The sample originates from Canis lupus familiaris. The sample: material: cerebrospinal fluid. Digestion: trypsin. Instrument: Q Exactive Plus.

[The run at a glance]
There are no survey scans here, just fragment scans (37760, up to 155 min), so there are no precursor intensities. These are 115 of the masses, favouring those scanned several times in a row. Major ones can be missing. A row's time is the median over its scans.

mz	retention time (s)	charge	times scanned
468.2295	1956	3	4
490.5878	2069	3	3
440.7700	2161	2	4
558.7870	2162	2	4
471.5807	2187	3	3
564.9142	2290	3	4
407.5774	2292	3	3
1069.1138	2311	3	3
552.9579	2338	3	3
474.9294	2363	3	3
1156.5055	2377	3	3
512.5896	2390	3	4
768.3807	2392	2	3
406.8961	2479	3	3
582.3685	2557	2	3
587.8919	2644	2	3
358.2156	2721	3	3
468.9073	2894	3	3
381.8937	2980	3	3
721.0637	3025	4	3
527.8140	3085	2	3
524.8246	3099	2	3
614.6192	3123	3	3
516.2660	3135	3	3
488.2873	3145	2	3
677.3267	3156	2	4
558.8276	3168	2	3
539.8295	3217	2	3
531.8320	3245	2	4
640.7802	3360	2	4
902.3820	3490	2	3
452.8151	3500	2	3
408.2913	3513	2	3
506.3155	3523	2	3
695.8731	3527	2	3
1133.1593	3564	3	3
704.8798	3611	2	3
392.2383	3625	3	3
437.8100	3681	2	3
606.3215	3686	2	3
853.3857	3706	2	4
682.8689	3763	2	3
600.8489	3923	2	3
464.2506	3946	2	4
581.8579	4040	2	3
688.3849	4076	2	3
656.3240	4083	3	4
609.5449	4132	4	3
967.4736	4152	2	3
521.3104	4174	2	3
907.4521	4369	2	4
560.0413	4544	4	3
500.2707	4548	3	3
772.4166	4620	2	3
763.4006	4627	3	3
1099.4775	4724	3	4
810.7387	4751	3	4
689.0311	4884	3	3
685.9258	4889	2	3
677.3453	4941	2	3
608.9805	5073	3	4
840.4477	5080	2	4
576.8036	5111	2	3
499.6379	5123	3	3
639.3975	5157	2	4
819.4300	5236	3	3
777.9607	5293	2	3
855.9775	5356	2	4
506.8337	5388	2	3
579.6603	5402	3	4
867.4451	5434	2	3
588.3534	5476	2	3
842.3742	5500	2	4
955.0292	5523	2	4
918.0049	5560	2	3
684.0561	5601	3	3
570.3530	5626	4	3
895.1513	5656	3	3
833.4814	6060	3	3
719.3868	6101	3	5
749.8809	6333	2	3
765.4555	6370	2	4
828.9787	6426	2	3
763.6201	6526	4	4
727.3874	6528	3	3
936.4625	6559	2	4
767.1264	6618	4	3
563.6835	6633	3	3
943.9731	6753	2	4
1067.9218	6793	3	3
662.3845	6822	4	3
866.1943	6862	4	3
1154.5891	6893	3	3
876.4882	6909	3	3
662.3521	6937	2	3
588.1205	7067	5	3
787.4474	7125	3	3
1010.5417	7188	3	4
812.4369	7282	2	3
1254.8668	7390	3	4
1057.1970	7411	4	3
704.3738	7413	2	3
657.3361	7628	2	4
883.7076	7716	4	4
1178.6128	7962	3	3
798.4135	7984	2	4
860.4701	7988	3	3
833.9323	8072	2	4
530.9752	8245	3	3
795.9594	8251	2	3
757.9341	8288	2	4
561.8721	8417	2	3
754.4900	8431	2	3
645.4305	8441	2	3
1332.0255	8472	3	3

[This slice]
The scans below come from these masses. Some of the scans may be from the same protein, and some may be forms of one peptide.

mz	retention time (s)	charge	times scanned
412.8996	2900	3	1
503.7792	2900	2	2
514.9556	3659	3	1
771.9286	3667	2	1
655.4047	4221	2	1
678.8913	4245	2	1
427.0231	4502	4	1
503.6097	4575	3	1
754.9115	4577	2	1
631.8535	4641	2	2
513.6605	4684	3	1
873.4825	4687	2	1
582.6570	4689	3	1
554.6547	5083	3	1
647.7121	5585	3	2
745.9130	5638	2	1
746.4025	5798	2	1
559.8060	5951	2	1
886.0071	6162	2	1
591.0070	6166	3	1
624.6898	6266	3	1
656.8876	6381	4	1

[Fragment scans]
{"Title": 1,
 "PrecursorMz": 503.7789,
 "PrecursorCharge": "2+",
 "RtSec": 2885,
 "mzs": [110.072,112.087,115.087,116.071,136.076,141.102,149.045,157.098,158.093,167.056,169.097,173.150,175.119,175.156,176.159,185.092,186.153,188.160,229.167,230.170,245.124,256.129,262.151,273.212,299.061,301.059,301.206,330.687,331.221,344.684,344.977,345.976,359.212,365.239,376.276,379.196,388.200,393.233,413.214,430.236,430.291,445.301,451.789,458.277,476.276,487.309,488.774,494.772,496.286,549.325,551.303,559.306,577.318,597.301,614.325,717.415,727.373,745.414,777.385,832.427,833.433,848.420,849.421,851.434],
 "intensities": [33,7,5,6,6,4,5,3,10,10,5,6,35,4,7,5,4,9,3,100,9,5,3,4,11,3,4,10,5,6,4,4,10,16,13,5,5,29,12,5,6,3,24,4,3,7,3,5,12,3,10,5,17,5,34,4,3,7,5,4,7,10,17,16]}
Candidates, best first:
1) [TMT6plex]-YPSPASR, probability 95%
Protein: Complement C2 (C2, A0A8I3NQQ5)
Fragment ions: 230.170: whole tag; 175.119: y1; 614.325: y6; 393.233: b1; 577.318: b3; 365.239: a1; 413.214: y4-NH3; 158.093: y1-NH3; 245.124: y2-NH3; 112.087: Imm-R-NH3; 745.414: b5; 136.076: Imm-Y; 430.236: y4; 494.772: precursor-H2O^2; 559.306: b3-H2O; 597.301: y6-NH3; 256.129: internal-SPA; 717.415: a5; 549.325: a3; 262.151: y2

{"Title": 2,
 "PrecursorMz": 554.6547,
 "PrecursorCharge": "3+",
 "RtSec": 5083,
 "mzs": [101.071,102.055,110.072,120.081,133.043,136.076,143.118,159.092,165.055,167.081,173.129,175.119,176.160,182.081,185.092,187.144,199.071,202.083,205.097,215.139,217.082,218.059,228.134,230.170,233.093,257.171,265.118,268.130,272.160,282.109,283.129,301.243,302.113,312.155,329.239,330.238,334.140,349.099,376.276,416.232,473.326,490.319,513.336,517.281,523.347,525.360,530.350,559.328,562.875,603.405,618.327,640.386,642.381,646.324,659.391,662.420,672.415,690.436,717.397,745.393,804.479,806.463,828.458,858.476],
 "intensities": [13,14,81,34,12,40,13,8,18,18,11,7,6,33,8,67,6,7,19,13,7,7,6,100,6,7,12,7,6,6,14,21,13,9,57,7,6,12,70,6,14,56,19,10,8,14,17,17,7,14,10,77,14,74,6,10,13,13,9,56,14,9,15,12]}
Candidates, best first:
1) [TMT6plex]-DATEVINSLNK[TMT6plex], probability 99%
Protein: Complement C2 (C2, A0A8I3NQQ5)
Fragment ions: 230.170: whole tag; 646.324: b4; 376.276: y1; 745.393: b5; 490.319: y2; 603.405: y3; 102.055: Imm-E; 804.479: y5; 690.436: y4; 858.476: b6; 517.281: b3; 618.327: a4; 717.397: a5; 416.232: b2

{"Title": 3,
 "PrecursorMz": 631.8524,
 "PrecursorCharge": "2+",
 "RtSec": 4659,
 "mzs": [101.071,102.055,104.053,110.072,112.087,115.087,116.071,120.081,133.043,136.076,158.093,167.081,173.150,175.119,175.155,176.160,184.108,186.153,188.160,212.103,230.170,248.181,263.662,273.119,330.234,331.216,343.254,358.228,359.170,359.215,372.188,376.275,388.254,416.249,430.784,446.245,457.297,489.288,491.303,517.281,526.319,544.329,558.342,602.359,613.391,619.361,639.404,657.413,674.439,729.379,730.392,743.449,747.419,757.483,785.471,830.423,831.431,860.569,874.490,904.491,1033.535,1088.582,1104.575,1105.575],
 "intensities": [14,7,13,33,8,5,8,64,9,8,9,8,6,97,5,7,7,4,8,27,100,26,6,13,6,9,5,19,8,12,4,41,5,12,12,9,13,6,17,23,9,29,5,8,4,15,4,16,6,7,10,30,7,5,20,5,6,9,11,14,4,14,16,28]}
Candidates, best first:
1) [TMT6plex]-ESAILMVDR, probability 99%
Protein: Complement C2 (C2, A0A8I3NQQ5)
Fragment ions: 230.170: whole tag; 175.119: y1; 743.449: b5; 517.281: b3; 904.491: y8; 1088.582: b8; 273.119: y2-NH3; 104.053: Imm-M; 359.215: b1; 874.490: b6; 158.093: y1-NH3; 331.216: a1; 446.245: b2; 112.087: Imm-R-NH3; 102.055: Imm-E; 489.288: a3; 372.188: y3-NH3

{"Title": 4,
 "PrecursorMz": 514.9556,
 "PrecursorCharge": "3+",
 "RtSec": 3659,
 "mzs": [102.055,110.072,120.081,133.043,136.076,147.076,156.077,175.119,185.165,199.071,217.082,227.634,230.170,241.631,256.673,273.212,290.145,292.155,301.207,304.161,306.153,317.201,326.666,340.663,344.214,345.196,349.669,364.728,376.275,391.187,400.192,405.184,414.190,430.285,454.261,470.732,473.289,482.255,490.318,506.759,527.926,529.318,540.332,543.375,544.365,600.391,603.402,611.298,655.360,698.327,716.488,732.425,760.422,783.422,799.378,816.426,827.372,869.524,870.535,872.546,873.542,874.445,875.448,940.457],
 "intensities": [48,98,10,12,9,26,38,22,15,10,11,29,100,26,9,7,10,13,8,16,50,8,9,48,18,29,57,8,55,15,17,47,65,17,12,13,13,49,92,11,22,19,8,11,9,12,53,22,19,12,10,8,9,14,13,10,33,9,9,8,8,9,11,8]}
Candidates, best first:
1) [TMT6plex]-DHESELLNK[TMT6plex], probability 99%
Protein: Complement C2 (C2, A0A8I3NQQ5)
Fragment ions: 230.170: whole tag; 110.072: Imm-H; 490.318: y2; 414.190: b5^2; 349.669: b4^2; 376.275: y1; 603.402: y3; 306.153: b3^2; 482.255: b2; 340.663: b4-H2O^2; 102.055: Imm-E; 405.184: b5-H2O^2; 827.372: b5; 345.196: b1; 241.631: b2^2; 611.298: b3; 470.732: b6^2; 473.289: y2-NH3; 799.378: a5; 454.261: a2; 698.327: b4; 217.082: internal-ES; 199.071: internal-ES-H2O; 716.488: y4; 940.457: b6; 317.201: a1

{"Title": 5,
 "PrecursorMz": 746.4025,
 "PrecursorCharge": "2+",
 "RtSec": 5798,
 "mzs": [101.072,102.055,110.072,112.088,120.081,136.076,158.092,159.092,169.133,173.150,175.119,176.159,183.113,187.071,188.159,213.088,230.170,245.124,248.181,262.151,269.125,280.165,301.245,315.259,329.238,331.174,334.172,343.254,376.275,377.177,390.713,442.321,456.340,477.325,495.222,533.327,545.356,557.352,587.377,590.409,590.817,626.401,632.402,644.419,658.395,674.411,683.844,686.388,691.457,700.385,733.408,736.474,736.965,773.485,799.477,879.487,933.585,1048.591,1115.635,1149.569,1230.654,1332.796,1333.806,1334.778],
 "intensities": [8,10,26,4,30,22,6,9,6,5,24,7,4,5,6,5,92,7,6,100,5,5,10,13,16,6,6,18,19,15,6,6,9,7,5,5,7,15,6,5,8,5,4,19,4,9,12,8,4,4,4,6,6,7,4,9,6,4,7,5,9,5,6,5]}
Candidates, best first:
1) [TMT6plex]-IIMSVLNDN[Deamidated]SR, probability 99%
Protein: Complement C2 (C2, A0A8I3NQQ5)
Fragment ions: 262.151: y2; 230.170: whole tag; 175.119: y1; 343.254: b1; 377.177: y3; 315.259: a1; 1230.654: b9; 674.411: b4; 456.340: b2; 245.124: y2-NH3; 1115.635: b8; 773.485: b5; 587.377: b3; 158.092: y1-NH3; 112.088: Imm-R-NH3

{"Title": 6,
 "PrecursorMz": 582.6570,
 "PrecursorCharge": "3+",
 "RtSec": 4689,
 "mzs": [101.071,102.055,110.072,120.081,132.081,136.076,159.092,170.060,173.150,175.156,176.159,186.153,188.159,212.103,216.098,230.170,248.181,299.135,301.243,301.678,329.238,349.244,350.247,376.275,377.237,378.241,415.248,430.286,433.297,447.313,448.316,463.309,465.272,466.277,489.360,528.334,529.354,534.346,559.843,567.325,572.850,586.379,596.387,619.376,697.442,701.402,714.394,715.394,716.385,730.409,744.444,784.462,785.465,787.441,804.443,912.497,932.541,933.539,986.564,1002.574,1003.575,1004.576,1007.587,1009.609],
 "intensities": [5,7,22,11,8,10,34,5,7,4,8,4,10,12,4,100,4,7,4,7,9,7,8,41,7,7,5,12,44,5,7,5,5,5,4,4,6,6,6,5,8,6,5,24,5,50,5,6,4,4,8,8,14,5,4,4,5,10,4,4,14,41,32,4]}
Candidates, best first:
1) [TMT6plex]-VTVGDPNSQWGK[TMT6plex], probability 99%
Protein: Complement C2 (C2, A0A8I3NQQ5)
Fragment ions: 230.170: whole tag; 701.402: b5; 433.297: y2; 376.275: y1; 159.092: Imm-W; 619.376: y3; 430.286: b2; 329.238: b1; 299.135: internal-PNS; 301.678: y3-NH3^2; 529.354: b3; 586.379: b4; 101.071: Imm-Q; 301.243: a1; 912.497: b7; 730.409: y4-NH3

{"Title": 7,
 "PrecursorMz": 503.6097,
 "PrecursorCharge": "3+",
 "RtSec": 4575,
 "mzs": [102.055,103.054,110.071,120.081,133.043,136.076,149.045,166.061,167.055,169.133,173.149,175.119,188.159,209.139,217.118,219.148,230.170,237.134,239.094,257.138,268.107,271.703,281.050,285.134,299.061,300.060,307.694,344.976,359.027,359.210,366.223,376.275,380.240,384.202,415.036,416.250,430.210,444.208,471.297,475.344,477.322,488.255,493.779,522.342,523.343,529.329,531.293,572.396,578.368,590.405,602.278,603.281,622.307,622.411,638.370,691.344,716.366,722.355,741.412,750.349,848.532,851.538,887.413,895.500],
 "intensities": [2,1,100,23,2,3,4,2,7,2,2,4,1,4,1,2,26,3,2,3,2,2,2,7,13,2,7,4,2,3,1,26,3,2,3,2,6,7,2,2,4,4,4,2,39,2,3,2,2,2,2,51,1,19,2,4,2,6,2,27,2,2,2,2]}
Candidates, best first:
1) [TMT6plex]-EEDFHVFK[TMT6plex], probability 99%
Protein: Complement C2 (C2, A0A8I3NQQ5)
Fragment ions: 110.071: Imm-H; 603.281: b3; 523.343: y2; 750.349: b4; 376.275: y1; 230.170: whole tag; 120.081: Imm-F; 622.411: y3; 285.134: internal-FH; 444.208: b5^2; 722.355: a4; 209.139: internal-HV-CO; 488.255: b2; 237.134: internal-HV; 380.240: y4^2; 359.210: b1; 257.138: internal-FH-CO; 102.055: Imm-E; 384.202: internal-FHV; 887.413: b5

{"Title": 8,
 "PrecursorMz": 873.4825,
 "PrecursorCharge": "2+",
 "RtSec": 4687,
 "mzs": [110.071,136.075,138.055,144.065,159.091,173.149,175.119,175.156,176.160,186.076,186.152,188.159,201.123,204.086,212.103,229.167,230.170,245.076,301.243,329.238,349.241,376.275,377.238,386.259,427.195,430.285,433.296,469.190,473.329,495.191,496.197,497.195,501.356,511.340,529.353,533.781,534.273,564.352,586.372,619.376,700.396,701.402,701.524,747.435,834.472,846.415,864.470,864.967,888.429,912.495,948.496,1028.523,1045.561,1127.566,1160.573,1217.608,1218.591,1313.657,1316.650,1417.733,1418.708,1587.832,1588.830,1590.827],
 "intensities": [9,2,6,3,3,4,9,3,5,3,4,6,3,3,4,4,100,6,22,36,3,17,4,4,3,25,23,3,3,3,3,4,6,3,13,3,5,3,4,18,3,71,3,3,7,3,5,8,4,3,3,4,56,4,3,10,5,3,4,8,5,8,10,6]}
Same neutral mass as scan 6, in a different charge state and at about the same time. Shared peaks include that scan's b2, b3, b4, b5, b7, y1, y2 and y3.
Candidates, best first:
1) [TMT6plex]-VTVGDPNSQWGK[TMT6plex], probability 99%
Protein: Complement C2 (C2, A0A8I3NQQ5)
Fragment ions: 230.170: whole tag; 701.402: b5; 1045.561: y7; 329.238: b1; 430.285: b2; 433.296: y2; 301.243: a1; 619.376: y3; 376.275: y1; 529.353: b3; 1217.608: y9; 864.967: precursor-NH3^2; 1417.733: y11; 834.472: y5; 501.356: a3; 864.470: precursor-H2O^2; 212.103: internal-PN; 586.372: b4; 1028.523: y7-NH3; 511.340: b3-H2O; 747.435: y4; 427.195: internal-PNSQ; 1313.657: b10; 159.091: Imm-W; 912.495: b7; 201.123: internal-TV

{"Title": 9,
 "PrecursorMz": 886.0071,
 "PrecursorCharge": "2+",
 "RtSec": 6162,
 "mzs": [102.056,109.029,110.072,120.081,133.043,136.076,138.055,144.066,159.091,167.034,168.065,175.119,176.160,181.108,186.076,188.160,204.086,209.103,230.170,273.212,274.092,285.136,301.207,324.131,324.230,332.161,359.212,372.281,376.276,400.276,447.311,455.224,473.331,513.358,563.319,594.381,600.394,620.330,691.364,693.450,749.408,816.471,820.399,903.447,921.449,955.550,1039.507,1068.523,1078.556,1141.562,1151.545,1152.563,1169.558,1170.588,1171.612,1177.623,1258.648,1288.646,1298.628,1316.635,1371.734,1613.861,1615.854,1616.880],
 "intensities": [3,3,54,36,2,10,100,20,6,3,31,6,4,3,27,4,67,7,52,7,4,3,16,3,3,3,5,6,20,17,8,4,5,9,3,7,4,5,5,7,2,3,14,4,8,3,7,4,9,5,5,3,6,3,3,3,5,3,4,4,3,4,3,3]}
Candidates, best first:
1) [TMT6plex]-AVISSEFDVFAK[TMT6plex], probability 99%
Protein: Complement C2 (C2, A0A8I3NQQ5)
Fragment ions: 230.170: whole tag; 120.081: Imm-F; 376.276: y1; 400.276: b2; 301.207: b1; 1078.556: b8; 513.358: b3; 447.311: y2; 693.450: y4; 594.381: y3; 273.212: a1; 372.281: a2; 1258.648: y9; 600.394: b4; 816.471: b6; 1177.623: b9; 955.550: y6; 1371.734: y10; 102.056: Imm-E; 1171.612: y8

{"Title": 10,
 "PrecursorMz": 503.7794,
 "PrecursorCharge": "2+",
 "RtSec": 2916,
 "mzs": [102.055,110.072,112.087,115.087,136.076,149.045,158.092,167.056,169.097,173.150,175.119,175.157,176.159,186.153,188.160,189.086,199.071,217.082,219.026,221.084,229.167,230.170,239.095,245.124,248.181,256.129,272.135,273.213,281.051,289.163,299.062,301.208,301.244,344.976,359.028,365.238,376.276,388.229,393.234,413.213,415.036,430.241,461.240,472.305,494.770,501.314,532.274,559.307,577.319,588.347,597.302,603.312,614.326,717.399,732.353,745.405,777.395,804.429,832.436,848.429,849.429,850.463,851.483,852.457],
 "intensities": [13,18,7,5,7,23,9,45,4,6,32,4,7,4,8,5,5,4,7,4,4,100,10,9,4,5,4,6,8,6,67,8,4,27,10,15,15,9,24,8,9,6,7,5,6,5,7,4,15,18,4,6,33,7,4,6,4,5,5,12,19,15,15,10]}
The same precursor as scan 1. The peaks in common include scan 1's b1, b3, b5, y1, y4 and y6.
Candidates, best first:
1) [TMT6plex]-YPSPASR, probability 85%
Protein: Complement C2 (C2, A0A8I3NQQ5)
Fragment ions: 230.170: whole tag; 614.326: y6; 175.119: y1; 393.234: b1; 365.238: a1; 577.319: b3; 245.124: y2-NH3; 158.092: y1-NH3; 413.213: y4-NH3; 136.076: Imm-Y; 112.087: Imm-R-NH3; 494.770: precursor-H2O^2; 745.405: b5; 430.241: y4; 832.436: b6; 256.129: internal-SPA; 597.302: y6-NH3; 559.307: b3-H2O

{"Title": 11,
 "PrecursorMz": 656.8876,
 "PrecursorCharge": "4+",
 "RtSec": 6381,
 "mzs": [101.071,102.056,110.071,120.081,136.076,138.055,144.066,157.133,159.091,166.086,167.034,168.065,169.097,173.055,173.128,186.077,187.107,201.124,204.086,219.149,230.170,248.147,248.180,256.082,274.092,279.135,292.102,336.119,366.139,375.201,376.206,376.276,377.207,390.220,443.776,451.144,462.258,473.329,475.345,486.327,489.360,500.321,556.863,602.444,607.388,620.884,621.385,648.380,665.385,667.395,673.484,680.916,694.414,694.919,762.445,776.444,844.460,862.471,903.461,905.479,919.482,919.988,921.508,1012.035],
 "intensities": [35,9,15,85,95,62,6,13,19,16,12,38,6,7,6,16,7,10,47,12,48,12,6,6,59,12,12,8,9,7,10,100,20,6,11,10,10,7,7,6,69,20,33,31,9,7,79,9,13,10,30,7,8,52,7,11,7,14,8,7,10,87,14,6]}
Candidates, best first:
1) [TMT6plex]-K[TMT6plex]NQGILEFYGDDIALLK[TMT6plex], probability 99%
Protein: Complement C2 (C2, A0A8I3NQQ5)
Fragment ions: 376.276: y1; 136.076: Imm-Y; 919.988: b12^2; 120.081: Imm-F; 621.385: b7^2; 489.360: y2; 694.919: b8^2; 230.170: whole tag; 101.071: Imm-Q; 556.863: b6^2; 602.444: y3; 673.484: y4; 500.321: b5^2; 862.471: b11^2; 776.444: b9^2; 443.776: b4^2; 451.144: internal-YGDD; 102.056: Imm-E; 336.119: internal-YGD; 173.055: internal-GD

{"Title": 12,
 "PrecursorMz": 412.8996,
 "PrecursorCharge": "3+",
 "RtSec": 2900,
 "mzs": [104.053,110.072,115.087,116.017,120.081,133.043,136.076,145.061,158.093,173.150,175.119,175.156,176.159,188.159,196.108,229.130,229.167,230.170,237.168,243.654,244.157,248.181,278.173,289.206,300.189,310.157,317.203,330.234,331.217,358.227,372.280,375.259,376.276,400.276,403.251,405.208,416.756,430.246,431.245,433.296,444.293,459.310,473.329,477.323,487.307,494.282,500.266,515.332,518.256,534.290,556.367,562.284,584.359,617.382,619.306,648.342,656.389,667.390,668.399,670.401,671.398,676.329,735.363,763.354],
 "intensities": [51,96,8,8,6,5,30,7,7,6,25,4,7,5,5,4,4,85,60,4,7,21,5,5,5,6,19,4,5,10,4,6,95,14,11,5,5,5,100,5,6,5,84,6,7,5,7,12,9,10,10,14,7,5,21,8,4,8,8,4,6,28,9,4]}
Candidates, best first:
1) [TMT6plex]-SNMGGSPK[TMT6plex] isolated at M+1, probability 99%
Protein: Complement C2 (C2, A0A8I3NQQ5)
Fragment ions: 431.245: b2; 376.276: y1; 230.170: whole tag; 473.329: y2; 237.168: y2^2; 104.053: Imm-M; 676.329: b5; 619.306: b4; 317.203: b1; 562.284: b3; 403.251: a2; 534.290: a3; 735.363: a6; 145.061: internal-GS; 289.206: a1; 300.189: y4-H2O^2; 617.382: y4; 763.354: b6; 656.389: y5-H2O

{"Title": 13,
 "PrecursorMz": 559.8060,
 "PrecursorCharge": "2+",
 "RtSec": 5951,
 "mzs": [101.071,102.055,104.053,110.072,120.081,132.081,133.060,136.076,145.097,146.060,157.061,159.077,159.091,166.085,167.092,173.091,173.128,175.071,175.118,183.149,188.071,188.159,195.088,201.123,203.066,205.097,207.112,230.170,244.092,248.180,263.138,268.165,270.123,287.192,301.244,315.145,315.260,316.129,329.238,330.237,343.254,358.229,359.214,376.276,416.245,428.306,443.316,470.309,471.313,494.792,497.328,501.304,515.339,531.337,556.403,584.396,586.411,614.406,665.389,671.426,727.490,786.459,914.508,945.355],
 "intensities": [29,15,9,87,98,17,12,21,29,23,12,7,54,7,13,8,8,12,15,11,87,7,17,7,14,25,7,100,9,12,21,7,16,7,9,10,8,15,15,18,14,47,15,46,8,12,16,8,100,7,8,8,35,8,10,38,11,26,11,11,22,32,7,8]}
Candidates, best first:
1) [TMT6plex]-GALISDQW, probability 99%
Protein: Complement C2 (C2, A0A8I3NQQ5)
Fragment ions: 471.313: b3; 230.170: whole tag; 159.091: Imm-W; 358.229: b2; 584.396: b4; 786.459: b6; 101.071: Imm-Q; 205.097: y1; 330.237: a2; 443.316: a3; 316.129: y2-NH3; 671.426: b5; 315.145: y2-H2O; 556.403: a4; 287.192: b1; 914.508: b7

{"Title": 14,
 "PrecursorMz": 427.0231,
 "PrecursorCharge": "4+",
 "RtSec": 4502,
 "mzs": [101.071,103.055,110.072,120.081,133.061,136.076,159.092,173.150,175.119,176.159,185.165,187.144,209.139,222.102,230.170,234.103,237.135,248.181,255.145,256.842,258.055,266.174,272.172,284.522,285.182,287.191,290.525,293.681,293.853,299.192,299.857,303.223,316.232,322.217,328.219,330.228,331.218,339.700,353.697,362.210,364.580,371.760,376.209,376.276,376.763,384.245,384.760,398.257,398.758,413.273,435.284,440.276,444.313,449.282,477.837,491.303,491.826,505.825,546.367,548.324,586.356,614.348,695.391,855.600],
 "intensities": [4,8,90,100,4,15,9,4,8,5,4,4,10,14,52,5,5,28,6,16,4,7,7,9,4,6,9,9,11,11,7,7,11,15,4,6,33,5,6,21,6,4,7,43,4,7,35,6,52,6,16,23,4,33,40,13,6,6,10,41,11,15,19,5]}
Candidates, best first:
1) [TMT6plex]-TPWHVIIK[TMT6plex]PR, probability 99%
Protein: Complement C2 (C2, A0A8I3NQQ5)
Fragment ions: 110.072: Imm-H; 230.170: whole tag; 477.837: y6^2; 331.218: b1; 614.348: b3; 586.356: a3; 546.367: y7^2; 159.092: Imm-W; 175.119: y1; 376.209: b4^2; 303.223: a1; 272.172: y2; 364.580: y7^3; 255.145: y2-NH3; 855.600: y5; 371.760: y4^2

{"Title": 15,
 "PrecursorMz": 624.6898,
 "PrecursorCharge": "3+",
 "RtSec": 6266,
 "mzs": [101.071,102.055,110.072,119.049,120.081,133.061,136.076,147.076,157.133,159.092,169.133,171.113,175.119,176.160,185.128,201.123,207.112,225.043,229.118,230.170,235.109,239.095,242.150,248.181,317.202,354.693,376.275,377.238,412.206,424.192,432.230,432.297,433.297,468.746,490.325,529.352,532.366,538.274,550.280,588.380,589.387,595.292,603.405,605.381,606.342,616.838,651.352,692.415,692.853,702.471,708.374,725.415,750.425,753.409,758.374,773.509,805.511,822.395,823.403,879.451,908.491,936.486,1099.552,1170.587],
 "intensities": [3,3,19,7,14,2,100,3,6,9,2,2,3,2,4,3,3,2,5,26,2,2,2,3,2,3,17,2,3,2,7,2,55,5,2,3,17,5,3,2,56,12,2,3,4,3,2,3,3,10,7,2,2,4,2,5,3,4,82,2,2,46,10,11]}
Candidates, best first:
1) [TMT6plex]-SDYLDIYAIGVGK[TMT6plex], probability 99%
Protein: Complement C2 (C2, A0A8I3NQQ5)
Fragment ions: 136.076: Imm-Y; 823.403: b5; 589.387: y4; 433.297: y2; 936.486: b6; 230.170: whole tag; 376.275: y1; 532.366: y3; 595.292: b3; 1170.587: b8; 1099.552: b7; 702.471: y5; 432.230: b2; 708.374: b4; 157.133: internal-AI-CO; 773.509: y6; 229.118: internal-LD; 185.128: internal-AI; 201.123: internal-LD-CO; 207.112: internal-YA-CO; 171.113: internal-IG; 235.109: internal-YA; 908.491: a6; 242.150: internal-AIG; 317.202: b1

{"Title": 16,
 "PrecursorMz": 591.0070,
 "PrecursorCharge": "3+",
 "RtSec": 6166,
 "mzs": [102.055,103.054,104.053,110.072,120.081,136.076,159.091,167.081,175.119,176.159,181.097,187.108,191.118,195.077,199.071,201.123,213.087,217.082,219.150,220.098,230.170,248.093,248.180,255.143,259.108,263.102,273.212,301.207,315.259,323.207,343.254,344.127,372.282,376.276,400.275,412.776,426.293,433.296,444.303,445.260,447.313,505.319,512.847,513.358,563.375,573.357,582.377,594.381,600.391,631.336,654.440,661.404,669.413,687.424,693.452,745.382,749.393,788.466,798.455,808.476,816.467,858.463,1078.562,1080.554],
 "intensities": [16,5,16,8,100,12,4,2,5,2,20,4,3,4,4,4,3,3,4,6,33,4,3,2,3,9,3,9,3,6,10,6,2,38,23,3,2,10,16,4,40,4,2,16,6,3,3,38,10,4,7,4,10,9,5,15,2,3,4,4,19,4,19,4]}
Same neutral mass as scan 9, at another charge and at about the same time. Shared peaks include that scan's b3, b4, b6, b8, y1, y2, y3 and y4.
Candidates, best first:
1) [TMT6plex]-AVISSEFDVFAK[TMT6plex], probability 99%
Protein: Complement C2 (C2, A0A8I3NQQ5)
Fragment ions: 120.081: Imm-F; 447.313: y2; 594.381: y3; 376.276: y1; 230.170: whole tag; 400.275: b2; 1078.562: b8; 816.467: b6; 513.358: b3; 102.055: Imm-E; 600.391: b4; 669.413: b5-H2O; 301.207: b1; 687.424: b5; 263.102: internal-FD; 693.452: y4; 199.071: internal-SE-H2O; 798.455: b6-H2O; 201.123: internal-IS; 808.476: y5; 788.466: a6; 582.377: b4-H2O; 217.082: internal-SE; 273.212: a1; 372.282: a2

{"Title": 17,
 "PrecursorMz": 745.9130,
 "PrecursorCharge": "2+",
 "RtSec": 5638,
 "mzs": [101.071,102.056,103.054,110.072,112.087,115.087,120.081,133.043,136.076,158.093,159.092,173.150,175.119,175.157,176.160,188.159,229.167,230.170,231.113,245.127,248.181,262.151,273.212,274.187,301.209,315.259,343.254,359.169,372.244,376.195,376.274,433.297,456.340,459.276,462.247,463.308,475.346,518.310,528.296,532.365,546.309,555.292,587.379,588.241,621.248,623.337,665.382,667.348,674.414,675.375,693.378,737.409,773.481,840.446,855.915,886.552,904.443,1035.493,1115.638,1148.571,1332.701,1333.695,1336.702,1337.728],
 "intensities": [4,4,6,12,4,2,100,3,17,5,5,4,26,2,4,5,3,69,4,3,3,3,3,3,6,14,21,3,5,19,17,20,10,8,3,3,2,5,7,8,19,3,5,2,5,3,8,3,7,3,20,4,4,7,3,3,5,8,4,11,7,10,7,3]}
Relative to scan 5, the neutral mass is about 0.98 Da lighter. Shared peaks include that scan's b1, b2, b3, b4, b5, b8, y1 and y2. Moved by the same mass: scan 5's y3 to 376.195.
Candidates, best first:
1) [TMT6plex]-IIMSVLNDNSR, probability 99%
Protein: Complement C2 (C2, A0A8I3NQQ5)
Fragment ions: 230.170: whole tag; 175.119: y1; 343.254: b1; 376.195: y3; 315.259: a1; 1148.571: y10; 456.340: b2; 1035.493: y9; 674.414: b4; 904.443: y8; 587.379: b3; 158.093: y1-NH3; 1115.638: b8; 773.481: b5; 112.087: Imm-R-NH3; 737.409: precursor-NH3^2; 359.169: y3-NH3; 262.151: y2; 886.552: b6; 245.127: y2-NH3; 588.241: y5-NH3

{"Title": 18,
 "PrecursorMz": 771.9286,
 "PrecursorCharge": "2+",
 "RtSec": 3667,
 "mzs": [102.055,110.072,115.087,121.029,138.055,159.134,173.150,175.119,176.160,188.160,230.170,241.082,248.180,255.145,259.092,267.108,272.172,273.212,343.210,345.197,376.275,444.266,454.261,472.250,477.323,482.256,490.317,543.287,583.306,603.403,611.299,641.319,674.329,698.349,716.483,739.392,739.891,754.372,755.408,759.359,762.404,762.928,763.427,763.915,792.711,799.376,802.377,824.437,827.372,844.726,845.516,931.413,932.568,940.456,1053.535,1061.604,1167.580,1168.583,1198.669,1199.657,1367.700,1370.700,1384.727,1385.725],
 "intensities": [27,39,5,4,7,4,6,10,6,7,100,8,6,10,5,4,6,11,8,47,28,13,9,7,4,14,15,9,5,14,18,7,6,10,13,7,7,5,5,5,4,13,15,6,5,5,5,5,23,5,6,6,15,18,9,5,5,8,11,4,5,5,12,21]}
The same neutral mass as scan 4, at another charge and at about the same time. Recurring here: that scan's b2, b3, b5, b6, y1, y2, y3 and y4.
Candidates, best first:
1) [TMT6plex]-DHESELLNK[TMT6plex], probability 99%
Protein: Complement C2 (C2, A0A8I3NQQ5)
Fragment ions: 230.170: whole tag; 345.197: b1; 110.072: Imm-H; 376.275: y1; 102.055: Imm-E; 827.372: b5; 940.456: b6; 611.299: b3; 763.427: precursor-H2O^2 isotope; 490.317: y2; 932.568: y6; 482.256: b2; 603.403: y3; 762.928: precursor-H2O^2; 716.483: y4; 1198.669: y8; 1053.535: b7; 454.261: a2; 799.376: a5; 583.306: a3; 1167.580: b8; 1061.604: y7; 267.108: internal-HE

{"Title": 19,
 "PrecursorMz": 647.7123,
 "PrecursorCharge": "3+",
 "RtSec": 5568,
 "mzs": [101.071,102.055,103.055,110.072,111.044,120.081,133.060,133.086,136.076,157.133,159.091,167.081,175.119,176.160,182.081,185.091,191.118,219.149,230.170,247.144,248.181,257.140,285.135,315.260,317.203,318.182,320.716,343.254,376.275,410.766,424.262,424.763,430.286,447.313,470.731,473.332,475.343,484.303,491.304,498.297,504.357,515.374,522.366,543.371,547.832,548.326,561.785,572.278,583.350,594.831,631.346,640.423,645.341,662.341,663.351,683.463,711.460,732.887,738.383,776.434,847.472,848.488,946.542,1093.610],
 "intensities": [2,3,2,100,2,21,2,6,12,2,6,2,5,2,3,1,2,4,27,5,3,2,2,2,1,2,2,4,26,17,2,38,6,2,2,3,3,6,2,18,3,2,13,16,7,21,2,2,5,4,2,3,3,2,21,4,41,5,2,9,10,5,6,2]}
Candidates, best first:
1) [TMT6plex]-LSIPAHFVALN[Deamidated]GDK[TMT6plex], probability 99%
Protein: Complement C2 (C2, A0A8I3NQQ5)
Fragment ions: 110.072: Imm-H; 711.460: b5; 424.763: b6^2; 230.170: whole tag; 376.275: y1; 120.081: Imm-F; 663.351: y4; 548.326: y3; 498.297: b7^2; 543.371: b3; 847.472: y6; 776.434: y5; 547.832: b8^2; 946.542: y7; 430.286: b2; 247.144: internal-FV; 583.350: b9^2; 343.254: b1; 219.149: internal-FV-CO; 683.463: a5; 640.423: b4; 645.341: y4-H2O; 515.374: a3; 285.135: internal-HF; 318.182: internal-FVA; 315.260: a1; 257.140: internal-HF-CO; 1093.610: y8; 491.304: y2

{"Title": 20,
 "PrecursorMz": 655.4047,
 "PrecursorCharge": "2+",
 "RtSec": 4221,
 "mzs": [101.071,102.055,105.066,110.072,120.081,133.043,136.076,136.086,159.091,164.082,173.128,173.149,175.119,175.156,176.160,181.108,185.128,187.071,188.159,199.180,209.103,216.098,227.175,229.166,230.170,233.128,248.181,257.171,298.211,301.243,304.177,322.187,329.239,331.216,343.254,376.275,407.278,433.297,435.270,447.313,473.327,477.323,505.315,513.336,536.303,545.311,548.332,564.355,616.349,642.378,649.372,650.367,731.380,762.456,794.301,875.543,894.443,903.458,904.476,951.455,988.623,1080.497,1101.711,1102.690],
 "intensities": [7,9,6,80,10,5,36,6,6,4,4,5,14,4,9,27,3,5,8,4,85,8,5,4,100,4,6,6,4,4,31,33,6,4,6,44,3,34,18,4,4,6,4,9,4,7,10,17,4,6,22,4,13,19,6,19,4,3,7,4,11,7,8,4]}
Candidates, best first:
1) HAIILLTDGK[TMT6plex], probability 99%
Protein: Complement C2 (C2, A0A8I3NQQ5)
Fragment ions: 230.170: whole tag; 209.103: b2; 110.072: Imm-H; 376.275: y1; 433.297: y2; 322.187: b3; 304.177: b3-H2O; 181.108: a2; 649.372: y4; 875.543: y6; 762.456: y5; 435.270: b4; 988.623: y7; 1101.711: y8; 227.175: internal-II; 199.180: internal-II-CO; 298.211: internal-AII; 407.278: a4; 185.128: internal-AI

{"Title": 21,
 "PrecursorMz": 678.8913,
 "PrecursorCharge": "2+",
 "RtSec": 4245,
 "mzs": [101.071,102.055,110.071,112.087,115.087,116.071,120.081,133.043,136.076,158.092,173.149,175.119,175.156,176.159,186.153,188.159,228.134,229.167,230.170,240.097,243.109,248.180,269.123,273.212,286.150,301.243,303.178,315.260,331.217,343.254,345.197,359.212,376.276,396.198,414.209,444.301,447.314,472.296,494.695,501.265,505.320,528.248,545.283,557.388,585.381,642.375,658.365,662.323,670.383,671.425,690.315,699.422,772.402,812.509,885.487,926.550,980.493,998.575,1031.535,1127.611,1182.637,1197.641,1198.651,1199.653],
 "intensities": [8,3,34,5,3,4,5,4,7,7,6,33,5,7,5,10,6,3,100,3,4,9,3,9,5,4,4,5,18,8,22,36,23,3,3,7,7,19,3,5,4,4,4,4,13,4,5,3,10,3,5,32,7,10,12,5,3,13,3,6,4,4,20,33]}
Candidates, best first:
1) [TMT6plex]-EILNINQQR, probability 99%
Protein: Complement C2 (C2, A0A8I3NQQ5)
Fragment ions: 230.170: whole tag; 359.212: b1; 175.119: y1; 699.422: b4; 472.296: b2; 331.217: a1; 585.381: b3; 998.575: y8; 885.487: y7; 670.383: precursor-NH3^2; 812.509: b5; 101.071: Imm-Q; 444.301: a2; 158.092: y1-NH3; 772.402: y6; 926.550: b6; 286.150: y2-NH3; 112.087: Imm-R-NH3; 658.365: y5; 557.388: a3; 545.283: y4; 303.178: y2; 528.248: y4-NH3; 102.055: Imm-E; 671.425: a4; 414.209: y3-NH3

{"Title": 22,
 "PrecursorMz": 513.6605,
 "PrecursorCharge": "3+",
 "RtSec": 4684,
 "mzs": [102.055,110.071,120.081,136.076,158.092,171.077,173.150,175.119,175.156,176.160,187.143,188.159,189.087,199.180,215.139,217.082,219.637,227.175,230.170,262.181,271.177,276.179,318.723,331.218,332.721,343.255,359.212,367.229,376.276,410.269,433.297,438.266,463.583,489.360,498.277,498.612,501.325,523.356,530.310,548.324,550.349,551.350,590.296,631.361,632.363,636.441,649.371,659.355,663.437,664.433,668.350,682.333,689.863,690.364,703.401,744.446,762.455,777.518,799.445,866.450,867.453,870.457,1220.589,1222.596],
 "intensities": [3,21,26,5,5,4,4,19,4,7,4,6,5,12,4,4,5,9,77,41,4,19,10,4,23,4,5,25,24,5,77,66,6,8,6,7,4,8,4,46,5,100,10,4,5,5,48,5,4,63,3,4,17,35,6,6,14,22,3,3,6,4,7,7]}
Relative to scan 20, the neutral mass is about 229.16 Da heavier. The peaks in common include scan 20's y1, y2, y4 and y5. Shifted by that mass: scan 20's b2 to 438.266, b3 to 551.350, b4 to 664.433.
Candidates, best first:
1) [TMT6plex]-HAIILLTDGK[TMT6plex], probability 99%
Protein: Complement C2 (C2, A0A8I3NQQ5)
Fragment ions: 551.350: b3; 433.297: y2; 230.170: whole tag; 438.266: b2; 664.433: b4; 649.371: y4; 548.324: y3; 367.229: b1; 376.276: y1; 332.721: b4^2; 777.518: b5; 110.071: Imm-H; 276.179: b3^2; 762.455: y5; 199.180: internal-II-CO; 227.175: internal-II; 523.356: a3; 744.446: y5-H2O; 636.441: a4; 410.269: a2; 219.637: b2^2; 189.087: internal-TD-CO; 631.361: y4-H2O; 530.310: y3-H2O; 187.143: internal-LT-CO; 217.082: internal-TD; 215.139: internal-LT

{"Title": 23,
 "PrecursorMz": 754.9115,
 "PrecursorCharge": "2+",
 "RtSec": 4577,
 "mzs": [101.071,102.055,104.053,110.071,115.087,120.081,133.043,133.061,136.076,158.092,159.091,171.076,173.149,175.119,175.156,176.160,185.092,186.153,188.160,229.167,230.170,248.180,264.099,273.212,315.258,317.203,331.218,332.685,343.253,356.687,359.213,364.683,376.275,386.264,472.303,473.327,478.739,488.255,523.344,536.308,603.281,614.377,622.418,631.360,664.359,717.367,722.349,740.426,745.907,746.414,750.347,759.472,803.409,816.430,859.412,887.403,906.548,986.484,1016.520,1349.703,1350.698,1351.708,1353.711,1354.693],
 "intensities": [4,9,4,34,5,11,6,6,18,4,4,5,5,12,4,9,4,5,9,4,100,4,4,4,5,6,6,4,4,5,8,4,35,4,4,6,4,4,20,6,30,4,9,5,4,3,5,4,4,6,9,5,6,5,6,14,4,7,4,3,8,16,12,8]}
Same neutral mass as scan 7, at another charge and at about the same time. Recurring here: scan 7's b1, b2, b3, b4, b5, y1, y2 and y3.
Candidates, best first:
1) [TMT6plex]-EEDFHVFK[TMT6plex], probability 99%
Protein: Complement C2 (C2, A0A8I3NQQ5)
Fragment ions: 230.170: whole tag; 376.275: y1; 110.071: Imm-H; 603.281: b3; 523.344: y2; 887.403: b5; 120.081: Imm-F; 622.418: y3; 750.347: b4; 102.055: Imm-E; 359.213: b1; 986.484: b6; 331.218: a1; 746.414: precursor-H2O^2 isotope; 859.412: a5; 759.472: y4; 745.907: precursor-H2O^2; 488.255: b2; 906.548: y5

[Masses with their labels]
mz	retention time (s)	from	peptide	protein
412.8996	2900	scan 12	[TMT6plex]-SNMGGSPK[TMT6plex] isolated at M+1	Complement C2 (A0A8I3NQQ5)
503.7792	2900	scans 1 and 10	[TMT6plex]-YPSPASR	Complement C2 (A0A8I3NQQ5)
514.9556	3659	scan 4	[TMT6plex]-DHESELLNK[TMT6plex]	Complement C2 (A0A8I3NQQ5)
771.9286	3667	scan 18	[TMT6plex]-DHESELLNK[TMT6plex]	Complement C2 (A0A8I3NQQ5)
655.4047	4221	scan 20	HAIILLTDGK[TMT6plex]	Complement C2 (A0A8I3NQQ5)
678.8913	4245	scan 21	[TMT6plex]-EILNINQQR	Complement C2 (A0A8I3NQQ5)
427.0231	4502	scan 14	[TMT6plex]-TPWHVIIK[TMT6plex]PR	Complement C2 (A0A8I3NQQ5)
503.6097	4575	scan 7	[TMT6plex]-EEDFHVFK[TMT6plex]	Complement C2 (A0A8I3NQQ5)
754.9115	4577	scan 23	[TMT6plex]-EEDFHVFK[TMT6plex]	Complement C2 (A0A8I3NQQ5)
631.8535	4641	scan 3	[TMT6plex]-ESAILMVDR	Complement C2 (A0A8I3NQQ5)
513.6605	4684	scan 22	[TMT6plex]-HAIILLTDGK[TMT6plex]	Complement C2 (A0A8I3NQQ5)
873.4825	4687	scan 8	[TMT6plex]-VTVGDPNSQWGK[TMT6plex]	Complement C2 (A0A8I3NQQ5)
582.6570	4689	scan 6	[TMT6plex]-VTVGDPNSQWGK[TMT6plex]	Complement C2 (A0A8I3NQQ5)
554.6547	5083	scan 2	[TMT6plex]-DATEVINSLNK[TMT6plex]	Complement C2 (A0A8I3NQQ5)
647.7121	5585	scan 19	[TMT6plex]-LSIPAHFVALN[Deamidated]GDK[TMT6plex]	Complement C2 (A0A8I3NQQ5)
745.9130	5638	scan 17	[TMT6plex]-IIMSVLNDNSR	Complement C2 (A0A8I3NQQ5)
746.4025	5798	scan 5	[TMT6plex]-IIMSVLNDN[Deamidated]SR	Complement C2 (A0A8I3NQQ5)
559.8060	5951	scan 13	[TMT6plex]-GALISDQW	Complement C2 (A0A8I3NQQ5)
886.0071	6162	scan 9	[TMT6plex]-AVISSEFDVFAK[TMT6plex]	Complement C2 (A0A8I3NQQ5)
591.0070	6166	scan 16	[TMT6plex]-AVISSEFDVFAK[TMT6plex]	Complement C2 (A0A8I3NQQ5)
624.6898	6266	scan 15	[TMT6plex]-SDYLDIYAIGVGK[TMT6plex]	Complement C2 (A0A8I3NQQ5)
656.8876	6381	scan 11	[TMT6plex]-K[TMT6plex]NQGILEFYGDDIALLK[TMT6plex]	Complement C2 (A0A8I3NQQ5)

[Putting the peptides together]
- Scans 1, 2, 3, 4, 5, 6, 7, 8, 9, 10, 11, 12, 13, 14, 15, 16, 17, 18, 19, 20, 21, 22 and 23: 16 peptides of Complement C2 (C2, A0A8I3NQQ5). These scans cover residues 92-98, 302-318, 339-360, 404-421, 429-450, 513-522, 529-536, 555-566, 573-601 and 637-659 of its 784 residues.